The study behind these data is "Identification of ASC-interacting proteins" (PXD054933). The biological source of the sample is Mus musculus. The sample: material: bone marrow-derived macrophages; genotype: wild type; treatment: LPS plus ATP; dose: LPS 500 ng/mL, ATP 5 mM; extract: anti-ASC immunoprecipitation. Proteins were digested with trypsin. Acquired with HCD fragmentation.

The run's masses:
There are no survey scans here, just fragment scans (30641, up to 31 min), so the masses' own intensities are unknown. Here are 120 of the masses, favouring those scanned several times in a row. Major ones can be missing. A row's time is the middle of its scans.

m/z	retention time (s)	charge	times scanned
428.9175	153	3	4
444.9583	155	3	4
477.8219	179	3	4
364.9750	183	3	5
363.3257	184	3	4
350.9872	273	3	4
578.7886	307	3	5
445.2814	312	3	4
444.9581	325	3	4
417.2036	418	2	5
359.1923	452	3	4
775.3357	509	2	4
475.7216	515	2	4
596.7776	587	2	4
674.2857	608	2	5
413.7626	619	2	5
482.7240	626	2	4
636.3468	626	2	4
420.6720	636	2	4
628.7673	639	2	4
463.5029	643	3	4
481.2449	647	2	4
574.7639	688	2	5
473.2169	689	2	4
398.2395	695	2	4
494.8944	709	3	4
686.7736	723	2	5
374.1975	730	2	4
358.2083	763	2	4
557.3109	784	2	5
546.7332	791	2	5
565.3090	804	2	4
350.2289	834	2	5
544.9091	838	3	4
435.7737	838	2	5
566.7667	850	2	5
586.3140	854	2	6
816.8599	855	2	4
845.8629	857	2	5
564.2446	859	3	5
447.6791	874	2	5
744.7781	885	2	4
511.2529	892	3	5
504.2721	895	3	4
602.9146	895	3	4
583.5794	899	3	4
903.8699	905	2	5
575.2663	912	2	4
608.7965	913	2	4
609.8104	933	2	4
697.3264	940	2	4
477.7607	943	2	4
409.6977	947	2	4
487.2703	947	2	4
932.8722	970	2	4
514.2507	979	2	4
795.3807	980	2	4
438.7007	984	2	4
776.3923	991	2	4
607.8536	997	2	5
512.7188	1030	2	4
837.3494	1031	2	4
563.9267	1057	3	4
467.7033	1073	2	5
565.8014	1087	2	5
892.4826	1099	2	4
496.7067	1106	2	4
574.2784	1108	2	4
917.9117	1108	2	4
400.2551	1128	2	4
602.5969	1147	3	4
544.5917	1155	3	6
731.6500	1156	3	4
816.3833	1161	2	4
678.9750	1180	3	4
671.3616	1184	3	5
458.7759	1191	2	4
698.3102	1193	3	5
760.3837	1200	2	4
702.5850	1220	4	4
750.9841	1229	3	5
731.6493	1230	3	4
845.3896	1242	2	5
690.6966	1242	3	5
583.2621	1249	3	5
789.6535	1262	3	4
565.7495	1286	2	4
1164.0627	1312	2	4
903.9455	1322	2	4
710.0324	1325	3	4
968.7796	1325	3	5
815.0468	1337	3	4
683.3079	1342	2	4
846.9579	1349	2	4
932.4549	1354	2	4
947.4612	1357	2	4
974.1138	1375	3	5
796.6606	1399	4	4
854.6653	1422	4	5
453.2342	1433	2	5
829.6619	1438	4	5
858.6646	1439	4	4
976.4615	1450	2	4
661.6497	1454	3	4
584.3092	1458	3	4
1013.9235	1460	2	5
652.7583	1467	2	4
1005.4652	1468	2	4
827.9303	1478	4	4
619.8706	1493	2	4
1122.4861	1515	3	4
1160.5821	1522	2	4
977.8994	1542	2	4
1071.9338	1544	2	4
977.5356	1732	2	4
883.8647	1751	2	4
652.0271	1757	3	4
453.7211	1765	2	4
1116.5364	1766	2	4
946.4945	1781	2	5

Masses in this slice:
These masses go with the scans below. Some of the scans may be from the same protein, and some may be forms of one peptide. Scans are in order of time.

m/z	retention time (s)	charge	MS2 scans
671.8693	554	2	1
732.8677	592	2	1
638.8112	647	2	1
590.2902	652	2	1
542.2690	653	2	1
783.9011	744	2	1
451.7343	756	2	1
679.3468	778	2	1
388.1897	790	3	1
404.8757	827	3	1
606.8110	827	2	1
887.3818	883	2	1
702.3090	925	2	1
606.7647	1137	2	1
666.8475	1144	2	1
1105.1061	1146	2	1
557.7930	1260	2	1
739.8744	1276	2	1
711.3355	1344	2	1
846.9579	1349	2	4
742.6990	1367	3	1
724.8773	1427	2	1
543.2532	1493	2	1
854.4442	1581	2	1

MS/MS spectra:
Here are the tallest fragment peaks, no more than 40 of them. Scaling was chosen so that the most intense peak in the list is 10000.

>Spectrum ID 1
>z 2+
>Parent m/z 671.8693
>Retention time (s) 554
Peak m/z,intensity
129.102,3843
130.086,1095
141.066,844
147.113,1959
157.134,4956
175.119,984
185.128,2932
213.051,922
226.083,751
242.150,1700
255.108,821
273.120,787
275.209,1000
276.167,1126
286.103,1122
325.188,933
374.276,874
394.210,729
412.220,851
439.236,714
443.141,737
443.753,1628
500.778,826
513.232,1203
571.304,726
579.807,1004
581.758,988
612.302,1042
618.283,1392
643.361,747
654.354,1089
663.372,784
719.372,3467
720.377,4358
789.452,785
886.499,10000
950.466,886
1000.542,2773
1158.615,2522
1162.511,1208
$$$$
Likeliest peptide: ALGTNPTNAEVKK
Chance of being right: 0.99
Protein: Myosin light chain 1/3, skeletal muscle isoform (Myl1, P05977)
Annotated peaks: 129.102 = y1-H2O, 130.086 = y1-NH3, 147.113 = y1, 157.134 = a2, 185.128 = b2, 242.150 = b3, 255.108 = int(GTN-H2O), 273.120 = int(GTN), 275.209 = y2, 325.188 = b4-H2O, 374.276 = y3, 443.753 = y8^2, 500.778 = y9^2, 513.232 = int(PTNAE), 579.807 = y11^2, 612.302 = int(PTNAEV), 789.452 = y7, 886.499 = y8, 1000.542 = y9, 1158.615 = y11

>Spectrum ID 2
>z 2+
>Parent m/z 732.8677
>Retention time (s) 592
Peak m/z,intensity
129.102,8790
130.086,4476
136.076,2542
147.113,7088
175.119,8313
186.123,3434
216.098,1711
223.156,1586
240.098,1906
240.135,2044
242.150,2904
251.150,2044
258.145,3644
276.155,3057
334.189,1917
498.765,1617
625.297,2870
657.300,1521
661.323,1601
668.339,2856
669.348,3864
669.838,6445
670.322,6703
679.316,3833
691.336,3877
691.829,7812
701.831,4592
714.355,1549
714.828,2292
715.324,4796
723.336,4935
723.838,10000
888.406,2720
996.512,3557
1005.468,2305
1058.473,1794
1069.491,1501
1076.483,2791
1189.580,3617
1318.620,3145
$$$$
Likeliest peptide: ERSEVTGETSLEK
Chance of being right: 0.90
Protein: Interferon-activable protein 211 (Ifi211, P0DOV1) (or a close relative)
Annotated peaks: 129.102 = y1-H2O, 130.086 = y1-NH3, 147.113 = y1, 258.145 = y2-H2O, 276.155 = y2, 668.339 = y12^2, 888.406 = b8, 1058.473 = b10-H2O, 1076.483 = b10, 1189.580 = b11, 1318.620 = b12

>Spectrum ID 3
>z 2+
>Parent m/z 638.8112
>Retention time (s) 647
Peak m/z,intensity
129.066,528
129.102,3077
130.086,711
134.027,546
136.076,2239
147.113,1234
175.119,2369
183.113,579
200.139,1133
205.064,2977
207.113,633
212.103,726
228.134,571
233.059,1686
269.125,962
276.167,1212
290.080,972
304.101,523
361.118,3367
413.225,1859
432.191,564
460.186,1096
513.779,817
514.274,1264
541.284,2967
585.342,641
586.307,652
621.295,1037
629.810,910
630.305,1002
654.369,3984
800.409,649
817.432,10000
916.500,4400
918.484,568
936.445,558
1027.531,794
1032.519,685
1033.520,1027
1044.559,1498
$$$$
Likeliest peptide: AC[+58.0055]QVYIQHTR
Chance of being right: 0.90
Protein: Protein flightless-1 homolog (Flii, Q9JJ28)
Annotated peaks: 136.076 = imm. Y, 175.119 = y1, 200.139 = int(QV-CO), 205.064 = a2, 228.134 = int(QV), 233.059 = b2, 276.167 = y2, 290.080 = int(C[+58.0055]Q), 361.118 = b3, 413.225 = y3, 432.191 = a4, 460.186 = b4, 513.779 = y8-H2O^2, 514.274 = y8-NH3^2, 541.284 = y4, 629.810 = precursor-H2O^2, 654.369 = y5, 800.409 = y6-NH3, 817.432 = y6, 916.500 = y7, 1027.531 = y8-NH3, 1044.559 = y8

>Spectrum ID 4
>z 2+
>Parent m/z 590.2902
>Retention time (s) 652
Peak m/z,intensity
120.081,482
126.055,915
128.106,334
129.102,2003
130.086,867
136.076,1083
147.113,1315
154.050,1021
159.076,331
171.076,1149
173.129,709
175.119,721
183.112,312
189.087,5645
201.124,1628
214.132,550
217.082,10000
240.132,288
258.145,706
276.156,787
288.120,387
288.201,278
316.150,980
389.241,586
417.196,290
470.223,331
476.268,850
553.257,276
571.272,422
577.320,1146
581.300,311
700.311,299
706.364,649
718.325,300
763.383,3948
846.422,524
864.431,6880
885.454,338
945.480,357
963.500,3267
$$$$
Likeliest peptide: SEVTGETSLEK
Chance of being right: 0.99
Protein: Interferon-activable protein 211 (Ifi211, P0DOV1) (or a close relative)
Annotated peaks: 129.102 = y1-H2O, 130.086 = y1-NH3, 147.113 = y1, 159.076 = int(TG), 173.129 = int(VT-CO), 183.112 = int(VT-H2O), 189.087 = a2, 201.124 = int(VT), 217.082 = b2, 258.145 = y2-H2O, 276.156 = y2, 288.120 = int(TGE), 316.150 = b3, 389.241 = y3, 417.196 = b4, 476.268 = y4, 577.320 = y5, 706.364 = y6, 763.383 = y7, 846.422 = y8-H2O, 864.431 = y8, 945.480 = y9-H2O, 963.500 = y9

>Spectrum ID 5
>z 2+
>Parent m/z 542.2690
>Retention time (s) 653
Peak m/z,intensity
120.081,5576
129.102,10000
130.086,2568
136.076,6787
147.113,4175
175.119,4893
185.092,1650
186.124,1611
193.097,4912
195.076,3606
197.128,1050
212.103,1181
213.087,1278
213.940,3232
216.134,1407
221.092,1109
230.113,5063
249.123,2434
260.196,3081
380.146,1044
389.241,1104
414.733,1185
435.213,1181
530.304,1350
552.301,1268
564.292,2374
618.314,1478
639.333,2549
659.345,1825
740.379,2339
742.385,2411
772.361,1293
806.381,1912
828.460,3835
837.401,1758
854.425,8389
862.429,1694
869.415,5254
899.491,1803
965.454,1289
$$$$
Likeliest peptide: TQNTSYEIK
Chance of being right: 0.99
Protein: Interferon-activable protein 211 (Ifi211, P0DOV1) (or a close relative)
Annotated peaks: 129.102 = y1-H2O, 130.086 = y1-NH3, 136.076 = imm. Y, 147.113 = y1, 212.103 = b2-H2O, 213.087 = b2-NH3, 230.113 = b2, 260.196 = y2, 380.146 = int(SYE), 389.241 = y3, 552.301 = y4, 639.333 = y5, 740.379 = y6, 837.401 = y7-NH3, 854.425 = y7, 965.454 = y8-NH3

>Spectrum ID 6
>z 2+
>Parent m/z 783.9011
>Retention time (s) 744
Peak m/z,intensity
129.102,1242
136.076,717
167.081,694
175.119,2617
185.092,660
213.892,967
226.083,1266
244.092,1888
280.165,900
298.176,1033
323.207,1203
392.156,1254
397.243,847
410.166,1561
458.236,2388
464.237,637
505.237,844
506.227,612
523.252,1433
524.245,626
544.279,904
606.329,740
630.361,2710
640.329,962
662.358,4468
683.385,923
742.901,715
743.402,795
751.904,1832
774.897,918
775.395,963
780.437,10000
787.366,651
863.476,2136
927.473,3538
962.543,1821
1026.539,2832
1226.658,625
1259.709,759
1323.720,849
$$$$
Likeliest peptide: ENPSLVM[Oxidation]PPKPADR
Chance of being right: 0.99
Protein: Protein flightless-1 homolog (Flii, Q9JJ28)
Annotated peaks: 167.081 = int(PS-H2O), 175.119 = y1, 185.092 = int(PS), 226.083 = b2-H2O, 244.092 = b2, 280.165 = int(PSL-H2O), 298.176 = int(PSL), 323.207 = int(PPK), 397.243 = int(PSLV), 410.166 = b4-H2O, 458.236 = y4, 464.237 = y8^2, 523.252 = b5-H2O, 544.279 = int(PSLVM[Oxidation]), 606.329 = int(PPKPAD), 630.361 = y12-CH4SO^2, 640.329 = b6, 662.358 = y12^2, 683.385 = y6, 751.904 = precursor-CH4SO^2, 774.897 = precursor-H2O^2, 775.395 = precursor-NH3^2, 780.437 = y7, 787.366 = b7, 863.476 = y8-CH4SO, 927.473 = y8, 962.543 = y9-CH4SO, 1026.539 = y9, 1226.658 = y11, 1259.709 = y12-CH4SO, 1323.720 = y12

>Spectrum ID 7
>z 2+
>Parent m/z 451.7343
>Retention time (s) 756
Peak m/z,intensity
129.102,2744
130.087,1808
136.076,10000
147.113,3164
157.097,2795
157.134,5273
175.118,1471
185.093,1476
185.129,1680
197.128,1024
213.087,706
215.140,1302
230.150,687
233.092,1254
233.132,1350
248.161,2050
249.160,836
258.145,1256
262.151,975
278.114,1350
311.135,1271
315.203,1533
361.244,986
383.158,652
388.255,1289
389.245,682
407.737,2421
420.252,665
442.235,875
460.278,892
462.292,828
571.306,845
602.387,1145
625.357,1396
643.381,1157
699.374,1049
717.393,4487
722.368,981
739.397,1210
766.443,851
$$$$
Likeliest peptide: YNYTITK
Chance of being right: 0.99
Protein: Chandra protein (Ms4a4b, Q9ES61)
Annotated peaks: 129.102 = y1-H2O, 130.087 = y1-NH3, 136.076 = imm. Y, 147.113 = y1, 230.150 = y2-H2O, 248.161 = y2, 278.114 = b2, 361.244 = y3, 462.292 = y4, 625.357 = y5, 722.368 = y6-NH3, 739.397 = y6

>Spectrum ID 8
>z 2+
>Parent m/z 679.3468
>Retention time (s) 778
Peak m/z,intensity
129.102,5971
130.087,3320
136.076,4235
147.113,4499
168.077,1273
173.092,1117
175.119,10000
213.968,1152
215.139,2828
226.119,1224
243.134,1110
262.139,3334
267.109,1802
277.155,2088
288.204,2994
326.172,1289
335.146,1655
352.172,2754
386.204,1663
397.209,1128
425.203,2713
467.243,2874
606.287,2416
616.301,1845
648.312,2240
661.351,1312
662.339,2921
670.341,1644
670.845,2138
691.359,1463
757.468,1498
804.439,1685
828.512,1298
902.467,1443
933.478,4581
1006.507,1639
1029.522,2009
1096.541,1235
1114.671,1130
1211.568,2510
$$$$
Likeliest peptide: KDLLFGQMYDK
Chance of being right: 0.90
Protein: Vacuolar protein sorting-associated protein 8 homolog (Vps8, Q0P5W1)
Annotated peaks: 129.102 = y1-H2O, 130.087 = y1-NH3, 136.076 = imm. Y, 147.113 = y1, 226.119 = b2-H2O, 262.139 = y2, 425.203 = y3, 467.243 = b8^2, 606.287 = b10^2, 670.341 = precursor-H2O^2, 670.845 = precursor-H2O^2 isotope, 933.478 = b8, 1096.541 = b9, 1211.568 = b10

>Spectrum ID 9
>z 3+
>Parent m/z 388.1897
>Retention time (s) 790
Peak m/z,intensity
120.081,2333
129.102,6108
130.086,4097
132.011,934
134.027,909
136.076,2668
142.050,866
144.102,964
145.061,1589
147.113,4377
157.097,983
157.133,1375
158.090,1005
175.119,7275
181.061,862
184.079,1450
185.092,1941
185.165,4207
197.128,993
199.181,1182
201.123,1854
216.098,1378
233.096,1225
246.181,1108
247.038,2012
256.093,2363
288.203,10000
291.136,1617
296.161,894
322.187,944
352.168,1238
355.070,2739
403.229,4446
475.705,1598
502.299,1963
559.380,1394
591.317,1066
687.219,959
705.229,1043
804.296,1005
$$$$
Likeliest peptide: LVC[+58.0055]GDHSFVK
Chance of being right: 0.90
Protein: Interferon-activable protein 211 (Ifi211, P0DOV1) (or a close relative)
Annotated peaks: 120.081 = imm. F, 129.102 = y1-H2O, 130.086 = y1-NH3, 147.113 = y1, 185.165 = a2, 197.128 = y3^2, 246.181 = y2, 475.705 = y8^2

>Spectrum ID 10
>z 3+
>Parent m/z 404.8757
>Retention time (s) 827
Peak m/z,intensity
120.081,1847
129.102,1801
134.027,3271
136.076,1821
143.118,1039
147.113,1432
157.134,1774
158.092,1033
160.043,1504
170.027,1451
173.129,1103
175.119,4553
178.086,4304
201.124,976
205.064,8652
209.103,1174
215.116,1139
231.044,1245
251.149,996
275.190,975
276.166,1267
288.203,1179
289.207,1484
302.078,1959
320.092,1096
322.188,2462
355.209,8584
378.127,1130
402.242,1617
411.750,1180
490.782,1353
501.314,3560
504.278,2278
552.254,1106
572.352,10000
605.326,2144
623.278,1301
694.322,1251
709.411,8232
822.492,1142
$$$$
Likeliest peptide: AC[+58.0055]SAIHAVNLR
Chance of being right: 0.90
Protein: Protein flightless-1 homolog (Flii, Q9JJ28)
Annotated peaks: 158.092 = y1-NH3, 175.119 = y1, 205.064 = a2, 209.103 = int(HA), 251.149 = int(IH), 288.203 = y2, 302.078 = b3-H2O, 320.092 = b3, 322.188 = int(AIH), 355.209 = y6^2, 402.242 = y3, 411.750 = y7^2, 490.782 = y9^2, 501.314 = y4, 572.352 = y5, 709.411 = y6, 822.492 = y7

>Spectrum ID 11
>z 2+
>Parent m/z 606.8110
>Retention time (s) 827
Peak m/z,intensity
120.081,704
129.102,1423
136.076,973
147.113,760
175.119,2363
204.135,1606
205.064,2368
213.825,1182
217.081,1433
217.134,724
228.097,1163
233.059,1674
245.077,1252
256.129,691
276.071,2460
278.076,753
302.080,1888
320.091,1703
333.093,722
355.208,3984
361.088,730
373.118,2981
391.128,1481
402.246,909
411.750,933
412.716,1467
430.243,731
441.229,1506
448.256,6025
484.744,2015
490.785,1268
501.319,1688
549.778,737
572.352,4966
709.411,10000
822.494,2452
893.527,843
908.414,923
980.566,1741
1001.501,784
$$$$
Same neutral mass as scan 10, in a different charge state and at about the same time. The peaks in common include scan 10's y3, y4, y5, y6, y6^2, y7, y7^2 and y9^2.
Likeliest peptide: AC[+58.0055]SAIHAVNLR
Chance of being right: 0.90
Protein: Protein flightless-1 homolog (Flii, Q9JJ28)
Annotated peaks: 175.119 = y1, 205.064 = a2, 233.059 = b2, 302.080 = b3-H2O, 320.091 = b3, 355.208 = y6^2, 373.118 = b4-H2O, 391.128 = b4, 402.246 = y3, 411.750 = y7^2, 490.785 = y9^2, 501.319 = y4, 572.352 = y5, 709.411 = y6, 822.494 = y7, 893.527 = y8, 980.566 = y9

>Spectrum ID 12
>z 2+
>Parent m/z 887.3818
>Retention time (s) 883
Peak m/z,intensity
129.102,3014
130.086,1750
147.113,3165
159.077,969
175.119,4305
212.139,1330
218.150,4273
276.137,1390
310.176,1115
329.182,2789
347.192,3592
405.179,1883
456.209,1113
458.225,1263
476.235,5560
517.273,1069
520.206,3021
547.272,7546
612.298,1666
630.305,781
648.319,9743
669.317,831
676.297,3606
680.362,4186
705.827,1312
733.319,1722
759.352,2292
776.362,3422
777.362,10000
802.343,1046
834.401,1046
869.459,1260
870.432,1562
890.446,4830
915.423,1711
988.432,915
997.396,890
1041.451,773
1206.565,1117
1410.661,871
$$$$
Likeliest peptide: no confident match

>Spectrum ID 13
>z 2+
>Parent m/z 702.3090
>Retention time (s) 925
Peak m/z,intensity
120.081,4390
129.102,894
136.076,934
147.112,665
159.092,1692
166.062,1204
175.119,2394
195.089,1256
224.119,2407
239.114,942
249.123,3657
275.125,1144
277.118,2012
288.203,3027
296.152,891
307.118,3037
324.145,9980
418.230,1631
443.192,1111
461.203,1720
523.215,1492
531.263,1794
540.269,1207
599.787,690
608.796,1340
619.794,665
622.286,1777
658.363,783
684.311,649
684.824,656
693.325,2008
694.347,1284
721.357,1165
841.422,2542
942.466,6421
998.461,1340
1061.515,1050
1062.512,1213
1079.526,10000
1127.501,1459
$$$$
Likeliest peptide: FEEGGYVVC[+58.0055]NTK
Chance of being right: 0.90
Protein: Galectin-9 (Lgals9, O08573)
Annotated peaks: 120.081 = imm. F, 129.102 = y1-H2O, 136.076 = imm. Y, 147.112 = y1, 249.123 = a2, 277.118 = b2, 523.215 = y4, 622.286 = y5, 721.357 = y6, 998.461 = y9, 1127.501 = y10

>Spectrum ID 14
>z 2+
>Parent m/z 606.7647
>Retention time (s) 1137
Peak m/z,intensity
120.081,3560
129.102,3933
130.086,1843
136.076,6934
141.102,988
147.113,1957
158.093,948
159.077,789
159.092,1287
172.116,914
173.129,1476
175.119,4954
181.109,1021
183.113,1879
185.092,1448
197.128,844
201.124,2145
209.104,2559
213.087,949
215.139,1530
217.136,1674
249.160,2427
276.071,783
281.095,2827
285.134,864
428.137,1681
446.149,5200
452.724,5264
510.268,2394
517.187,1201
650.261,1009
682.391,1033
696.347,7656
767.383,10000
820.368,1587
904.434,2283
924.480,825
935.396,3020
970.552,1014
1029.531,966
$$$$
Likeliest peptide: C[+58.0055]FHAWSTFR
Chance of being right: 0.90
Protein: Protein flightless-1 homolog (Flii, Q9JJ28)
Annotated peaks: 120.081 = imm. F, 158.093 = y1-NH3, 159.092 = imm. W, 175.119 = y1, 181.109 = int(HA-CO), 209.104 = int(HA), 281.095 = a2, 285.134 = int(FH), 428.137 = b3-H2O, 446.149 = b3, 452.724 = y7^2, 510.268 = y4, 517.187 = b4, 696.347 = y5, 767.383 = y6

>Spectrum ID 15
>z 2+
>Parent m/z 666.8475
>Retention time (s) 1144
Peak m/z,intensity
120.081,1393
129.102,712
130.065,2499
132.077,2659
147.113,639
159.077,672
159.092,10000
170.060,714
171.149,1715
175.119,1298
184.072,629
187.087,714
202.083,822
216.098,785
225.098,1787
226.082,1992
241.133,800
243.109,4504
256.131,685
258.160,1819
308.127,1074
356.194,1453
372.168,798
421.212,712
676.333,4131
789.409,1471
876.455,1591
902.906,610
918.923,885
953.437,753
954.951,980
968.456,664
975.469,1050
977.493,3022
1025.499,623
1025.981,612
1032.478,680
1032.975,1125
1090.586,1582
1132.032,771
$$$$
Likeliest peptide: NQLTSLPSAIC[+58.0055]K
Chance of being right: 0.90
Protein: Protein flightless-1 homolog (Flii, Q9JJ28)
Annotated peaks: 129.102 = y1-H2O, 147.113 = y1, 225.098 = b2-H2O, 226.082 = b2-NH3, 243.109 = b2, 256.131 = int(PSA), 308.127 = y2, 356.194 = b3, 421.212 = y3, 676.333 = y6, 789.409 = y7, 876.455 = y8, 977.493 = y9, 1090.586 = y10

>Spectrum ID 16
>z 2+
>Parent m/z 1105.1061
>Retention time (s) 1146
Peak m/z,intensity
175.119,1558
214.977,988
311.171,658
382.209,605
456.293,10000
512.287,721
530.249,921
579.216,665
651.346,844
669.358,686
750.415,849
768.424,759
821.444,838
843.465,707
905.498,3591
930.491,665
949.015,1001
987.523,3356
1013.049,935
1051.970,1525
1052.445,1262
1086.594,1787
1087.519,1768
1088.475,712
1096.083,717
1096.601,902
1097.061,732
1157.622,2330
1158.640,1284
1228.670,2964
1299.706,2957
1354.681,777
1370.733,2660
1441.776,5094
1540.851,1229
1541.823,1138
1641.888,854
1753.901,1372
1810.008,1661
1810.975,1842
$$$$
Likeliest peptide: LAGASPATVAAAAAVGSGSKDPLAR
Chance of being right: 0.99
Protein: Protein flightless-1 homolog (Flii, Q9JJ28)
Annotated peaks: 175.119 = y1, 382.209 = b5-H2O, 456.293 = y4, 651.346 = b8-H2O, 669.358 = b8, 750.415 = b9-H2O, 768.424 = b9, 821.444 = y18^2, 843.465 = y8, 905.498 = y20^2, 930.491 = y9, 949.015 = y21^2, 987.523 = y10, 1013.049 = y23^2, 1086.594 = y11, 1096.083 = precursor-H2O^2, 1096.601 = precursor-NH3^2, 1157.622 = y12, 1228.670 = y13, 1299.706 = y14, 1370.733 = y15, 1441.776 = y16, 1540.851 = y17, 1641.888 = y18, 1753.901 = b21, 1810.008 = y20

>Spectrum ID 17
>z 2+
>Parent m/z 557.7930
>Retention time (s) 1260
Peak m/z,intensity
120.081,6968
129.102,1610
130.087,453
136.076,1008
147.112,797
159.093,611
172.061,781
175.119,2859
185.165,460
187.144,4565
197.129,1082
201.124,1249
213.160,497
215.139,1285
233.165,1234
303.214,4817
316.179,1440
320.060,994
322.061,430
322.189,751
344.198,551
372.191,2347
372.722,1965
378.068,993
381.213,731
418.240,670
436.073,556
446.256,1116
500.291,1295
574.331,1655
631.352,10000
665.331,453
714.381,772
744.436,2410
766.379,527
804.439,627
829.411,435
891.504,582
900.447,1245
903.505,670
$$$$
Likeliest peptide: TLADYGIFSK
Chance of being right: 0.99
Protein: 2'-5'-oligoadenylate synthase-like protein 2 (Oasl2, Q9Z2F2)
Annotated peaks: 120.081 = imm. F, 129.102 = y1-H2O, 130.087 = y1-NH3, 136.076 = imm. Y, 147.112 = y1, 187.144 = a2, 197.129 = b2-H2O, 215.139 = b2, 381.213 = y3, 714.381 = y6, 829.411 = y7, 900.447 = y8

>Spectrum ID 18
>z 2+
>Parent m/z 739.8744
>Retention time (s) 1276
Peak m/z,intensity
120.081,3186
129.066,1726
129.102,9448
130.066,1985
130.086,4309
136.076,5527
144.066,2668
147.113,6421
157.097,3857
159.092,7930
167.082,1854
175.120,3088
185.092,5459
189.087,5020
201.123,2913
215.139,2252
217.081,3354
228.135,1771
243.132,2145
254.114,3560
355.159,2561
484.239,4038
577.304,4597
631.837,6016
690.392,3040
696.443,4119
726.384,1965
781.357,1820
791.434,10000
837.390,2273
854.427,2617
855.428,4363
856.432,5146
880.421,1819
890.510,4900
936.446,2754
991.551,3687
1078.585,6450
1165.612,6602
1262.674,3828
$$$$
Likeliest peptide: DTPSSTVTLGC[+58.0055]LVK
Chance of being right: 0.90
Annotated peaks: 129.102 = y1-H2O, 130.086 = y1-NH3, 147.113 = y1, 157.097 = int(PS-CO), 167.082 = int(PS-H2O), 185.092 = int(PS), 189.087 = a2, 201.123 = int(TV), 215.139 = int(TL), 217.081 = b2, 577.304 = y5, 631.837 = y12^2, 690.392 = y6, 791.434 = y7, 890.510 = y8, 991.551 = y9, 1078.585 = y10, 1165.612 = y11, 1262.674 = y12

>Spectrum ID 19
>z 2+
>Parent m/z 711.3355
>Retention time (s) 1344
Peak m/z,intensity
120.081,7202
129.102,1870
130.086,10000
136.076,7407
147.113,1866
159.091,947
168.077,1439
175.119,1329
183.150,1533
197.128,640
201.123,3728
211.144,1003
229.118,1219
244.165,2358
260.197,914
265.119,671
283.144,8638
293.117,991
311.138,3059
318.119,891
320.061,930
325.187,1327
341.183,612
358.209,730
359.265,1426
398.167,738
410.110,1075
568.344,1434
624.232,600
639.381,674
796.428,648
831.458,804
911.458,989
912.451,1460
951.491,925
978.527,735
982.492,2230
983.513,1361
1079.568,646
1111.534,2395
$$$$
Likeliest peptide: FYEADC[+58.0055]YIVLK
Chance of being right: 0.90
Protein: Protein flightless-1 homolog (Flii, Q9JJ28)
Annotated peaks: 120.081 = imm. F, 129.102 = y1-H2O, 130.086 = y1-NH3, 136.076 = imm. Y, 147.113 = y1, 260.197 = y2, 283.144 = a2, 311.138 = b2, 359.265 = y3, 796.428 = y6, 911.458 = y7, 982.492 = y8, 1111.534 = y9

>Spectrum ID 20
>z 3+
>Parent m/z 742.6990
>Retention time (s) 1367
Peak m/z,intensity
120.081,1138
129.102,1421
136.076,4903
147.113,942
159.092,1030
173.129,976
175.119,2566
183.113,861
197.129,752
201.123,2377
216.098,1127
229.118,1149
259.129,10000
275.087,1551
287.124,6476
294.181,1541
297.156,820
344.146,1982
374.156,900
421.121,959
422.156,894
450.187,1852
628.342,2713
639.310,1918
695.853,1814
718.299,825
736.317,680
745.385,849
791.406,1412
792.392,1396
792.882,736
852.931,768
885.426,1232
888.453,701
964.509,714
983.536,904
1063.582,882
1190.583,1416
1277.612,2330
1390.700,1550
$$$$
Likeliest peptide: LDDLSVLDLSHNQLTEC[+58.0055]PR
Chance of being right: 0.90
Protein: Protein flightless-1 homolog (Flii, Q9JJ28)
Annotated peaks: 175.119 = y1, 201.123 = a2, 229.118 = b2, 344.146 = b3, 885.426 = y15^2, 888.453 = b16-H2O^2

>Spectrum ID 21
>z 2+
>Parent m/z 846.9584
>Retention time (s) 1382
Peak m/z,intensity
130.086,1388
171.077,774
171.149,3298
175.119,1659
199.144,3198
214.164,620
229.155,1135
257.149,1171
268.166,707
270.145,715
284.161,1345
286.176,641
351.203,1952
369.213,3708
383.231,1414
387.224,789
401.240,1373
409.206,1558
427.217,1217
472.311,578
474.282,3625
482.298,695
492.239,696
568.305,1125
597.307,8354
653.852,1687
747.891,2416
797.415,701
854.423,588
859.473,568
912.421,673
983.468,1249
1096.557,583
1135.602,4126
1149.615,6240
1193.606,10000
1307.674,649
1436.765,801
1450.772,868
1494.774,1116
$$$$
Likeliest peptide: VVSTLPIT[Formyl]HQDWLR
Chance of being right: 0.90
Annotated peaks: 171.149 = a2, 175.119 = y1, 199.144 = b2, 268.166 = b3-H2O, 286.176 = b3, 369.213 = b4-H2O, 387.224 = b4, 401.240 = int(VSTL), 474.282 = y3, 482.298 = b5-H2O, 492.239 = y7^2, 597.307 = y9^2, 653.852 = y10^2, 747.891 = y12^2, 797.415 = y13^2, 854.423 = y6, 983.468 = y7, 1096.557 = y8, 1193.606 = y9, 1494.774 = y12

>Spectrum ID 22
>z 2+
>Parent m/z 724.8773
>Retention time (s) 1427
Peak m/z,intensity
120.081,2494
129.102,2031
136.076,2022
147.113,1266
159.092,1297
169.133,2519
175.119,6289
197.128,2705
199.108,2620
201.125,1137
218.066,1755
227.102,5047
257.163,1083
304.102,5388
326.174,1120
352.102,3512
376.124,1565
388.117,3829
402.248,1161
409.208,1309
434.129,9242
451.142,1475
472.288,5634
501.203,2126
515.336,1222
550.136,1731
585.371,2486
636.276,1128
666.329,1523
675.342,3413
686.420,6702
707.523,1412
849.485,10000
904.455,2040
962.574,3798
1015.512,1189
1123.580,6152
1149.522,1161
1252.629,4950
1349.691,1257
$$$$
Likeliest peptide: VPEC[+58.0055]LYTLPSLR
Chance of being right: 0.90
Protein: Protein flightless-1 homolog (Flii, Q9JJ28)
Annotated peaks: 136.076 = imm. Y, 169.133 = a2, 175.119 = y1, 197.128 = b2, 199.108 = int(PE-CO), 201.125 = int(SL), 227.102 = int(PE), 326.174 = b3, 388.117 = int(PEC[+58.0055]), 472.288 = y4, 501.203 = int(PEC[+58.0055]L), 585.371 = y5, 666.329 = y11-H2O^2, 675.342 = y11^2, 686.420 = y6, 849.485 = y7, 962.574 = y8, 1123.580 = y9, 1252.629 = y10, 1349.691 = y11

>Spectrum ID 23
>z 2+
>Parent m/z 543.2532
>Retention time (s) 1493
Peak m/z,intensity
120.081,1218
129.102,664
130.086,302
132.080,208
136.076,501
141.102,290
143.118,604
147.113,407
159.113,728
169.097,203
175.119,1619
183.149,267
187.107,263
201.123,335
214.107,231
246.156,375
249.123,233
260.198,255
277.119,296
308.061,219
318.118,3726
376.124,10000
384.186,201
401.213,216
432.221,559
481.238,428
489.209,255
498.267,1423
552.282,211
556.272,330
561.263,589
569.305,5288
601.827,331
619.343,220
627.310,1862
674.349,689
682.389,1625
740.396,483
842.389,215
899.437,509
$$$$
Likeliest peptide: unknown

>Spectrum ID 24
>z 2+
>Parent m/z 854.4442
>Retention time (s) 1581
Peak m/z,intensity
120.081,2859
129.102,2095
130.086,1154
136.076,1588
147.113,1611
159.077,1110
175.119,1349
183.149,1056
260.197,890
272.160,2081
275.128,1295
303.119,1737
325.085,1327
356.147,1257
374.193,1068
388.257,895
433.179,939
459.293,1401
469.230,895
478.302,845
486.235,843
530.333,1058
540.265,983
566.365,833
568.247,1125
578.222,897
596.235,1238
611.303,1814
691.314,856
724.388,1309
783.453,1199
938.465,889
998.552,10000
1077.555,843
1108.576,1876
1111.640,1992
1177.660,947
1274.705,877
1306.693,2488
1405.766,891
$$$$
Likeliest peptide: TGLC[+58.0055]YLPEELAALQK as its M+1 isotope
Chance of being right: 0.90
Protein: Protein flightless-1 homolog (Flii, Q9JJ28)
Annotated peaks: 129.102 = y1-H2O, 130.086 = y1-NH3, 136.076 = imm. Y, 147.113 = y1, 159.077 = b2, 272.160 = b3, 325.085 = int(C[+58.0055]Y), 356.147 = int(PEE), 388.257 = y3, 433.179 = b4, 459.293 = y4, 469.230 = int(LPEE), 530.333 = y5, 540.265 = int(PEELA), 568.247 = a5, 578.222 = b5-H2O, 596.235 = b5, 611.303 = int(PEELAA), 691.314 = b6-H2O, 998.552 = y9, 1111.640 = y10, 1274.705 = y11

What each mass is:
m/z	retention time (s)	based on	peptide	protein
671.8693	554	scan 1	ALGTNPTNAEVKK	Myl1
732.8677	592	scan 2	ERSEVTGETSLEK	Ifi211 (or a close relative)
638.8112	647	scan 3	AC[+58.0055]QVYIQHTR	Flii
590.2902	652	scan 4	SEVTGETSLEK	Ifi211 (or a close relative)
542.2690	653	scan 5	TQNTSYEIK	Ifi211 (or a close relative)
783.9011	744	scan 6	ENPSLVM[Oxidation]PPKPADR	Flii
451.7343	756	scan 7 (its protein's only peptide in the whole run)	YNYTITK	Ms4a4b (rests on one peptide)
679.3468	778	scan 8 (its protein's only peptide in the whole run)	KDLLFGQMYDK	Vps8 (rests on one peptide)
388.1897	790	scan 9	LVC[+58.0055]GDHSFVK	Ifi211 (or a close relative)
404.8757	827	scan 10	AC[+58.0055]SAIHAVNLR	Flii
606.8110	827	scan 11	AC[+58.0055]SAIHAVNLR	Flii
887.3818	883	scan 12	not assigned	-
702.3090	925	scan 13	FEEGGYVVC[+58.0055]NTK	Lgals9
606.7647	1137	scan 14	C[+58.0055]FHAWSTFR	Flii
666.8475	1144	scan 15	NQLTSLPSAIC[+58.0055]K	Flii
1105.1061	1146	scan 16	LAGASPATVAAAAAVGSGSKDPLAR	Flii
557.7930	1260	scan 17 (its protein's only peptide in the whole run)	TLADYGIFSK	Oasl2 (rests on one peptide)
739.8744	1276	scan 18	DTPSSTVTLGC[+58.0055]LVK	-
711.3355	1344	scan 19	FYEADC[+58.0055]YIVLK	Flii
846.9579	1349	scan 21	VVSTLPIT[Formyl]HQDWLR	-
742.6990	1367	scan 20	LDDLSVLDLSHNQLTEC[+58.0055]PR	Flii
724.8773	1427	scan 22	VPEC[+58.0055]LYTLPSLR	Flii
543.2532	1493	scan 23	not assigned	-
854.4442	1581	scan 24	TGLC[+58.0055]YLPEELAALQK as its M+1 isotope	Flii

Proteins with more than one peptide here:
- Scans 2, 4, 5 and 9: 4 peptides of Interferon-activable protein 211 (Ifi211, P0DOV1). These scans cover residues 85-97, 353-361 and 402-411 of its 425 residues. Each could also come from a close relative.
- Scans 3, 6, 10, 11, 14, 15, 16, 19, 20, 22 and 24: 10 peptides of Protein flightless-1 homolog (Flii, Q9JJ28). These scans cover residues 43-57, 103-121, 238-249, 279-290, 372-385, 402-426, 522-532, 559-569, 1225-1234 and 1259-1267 of its 1271 residues.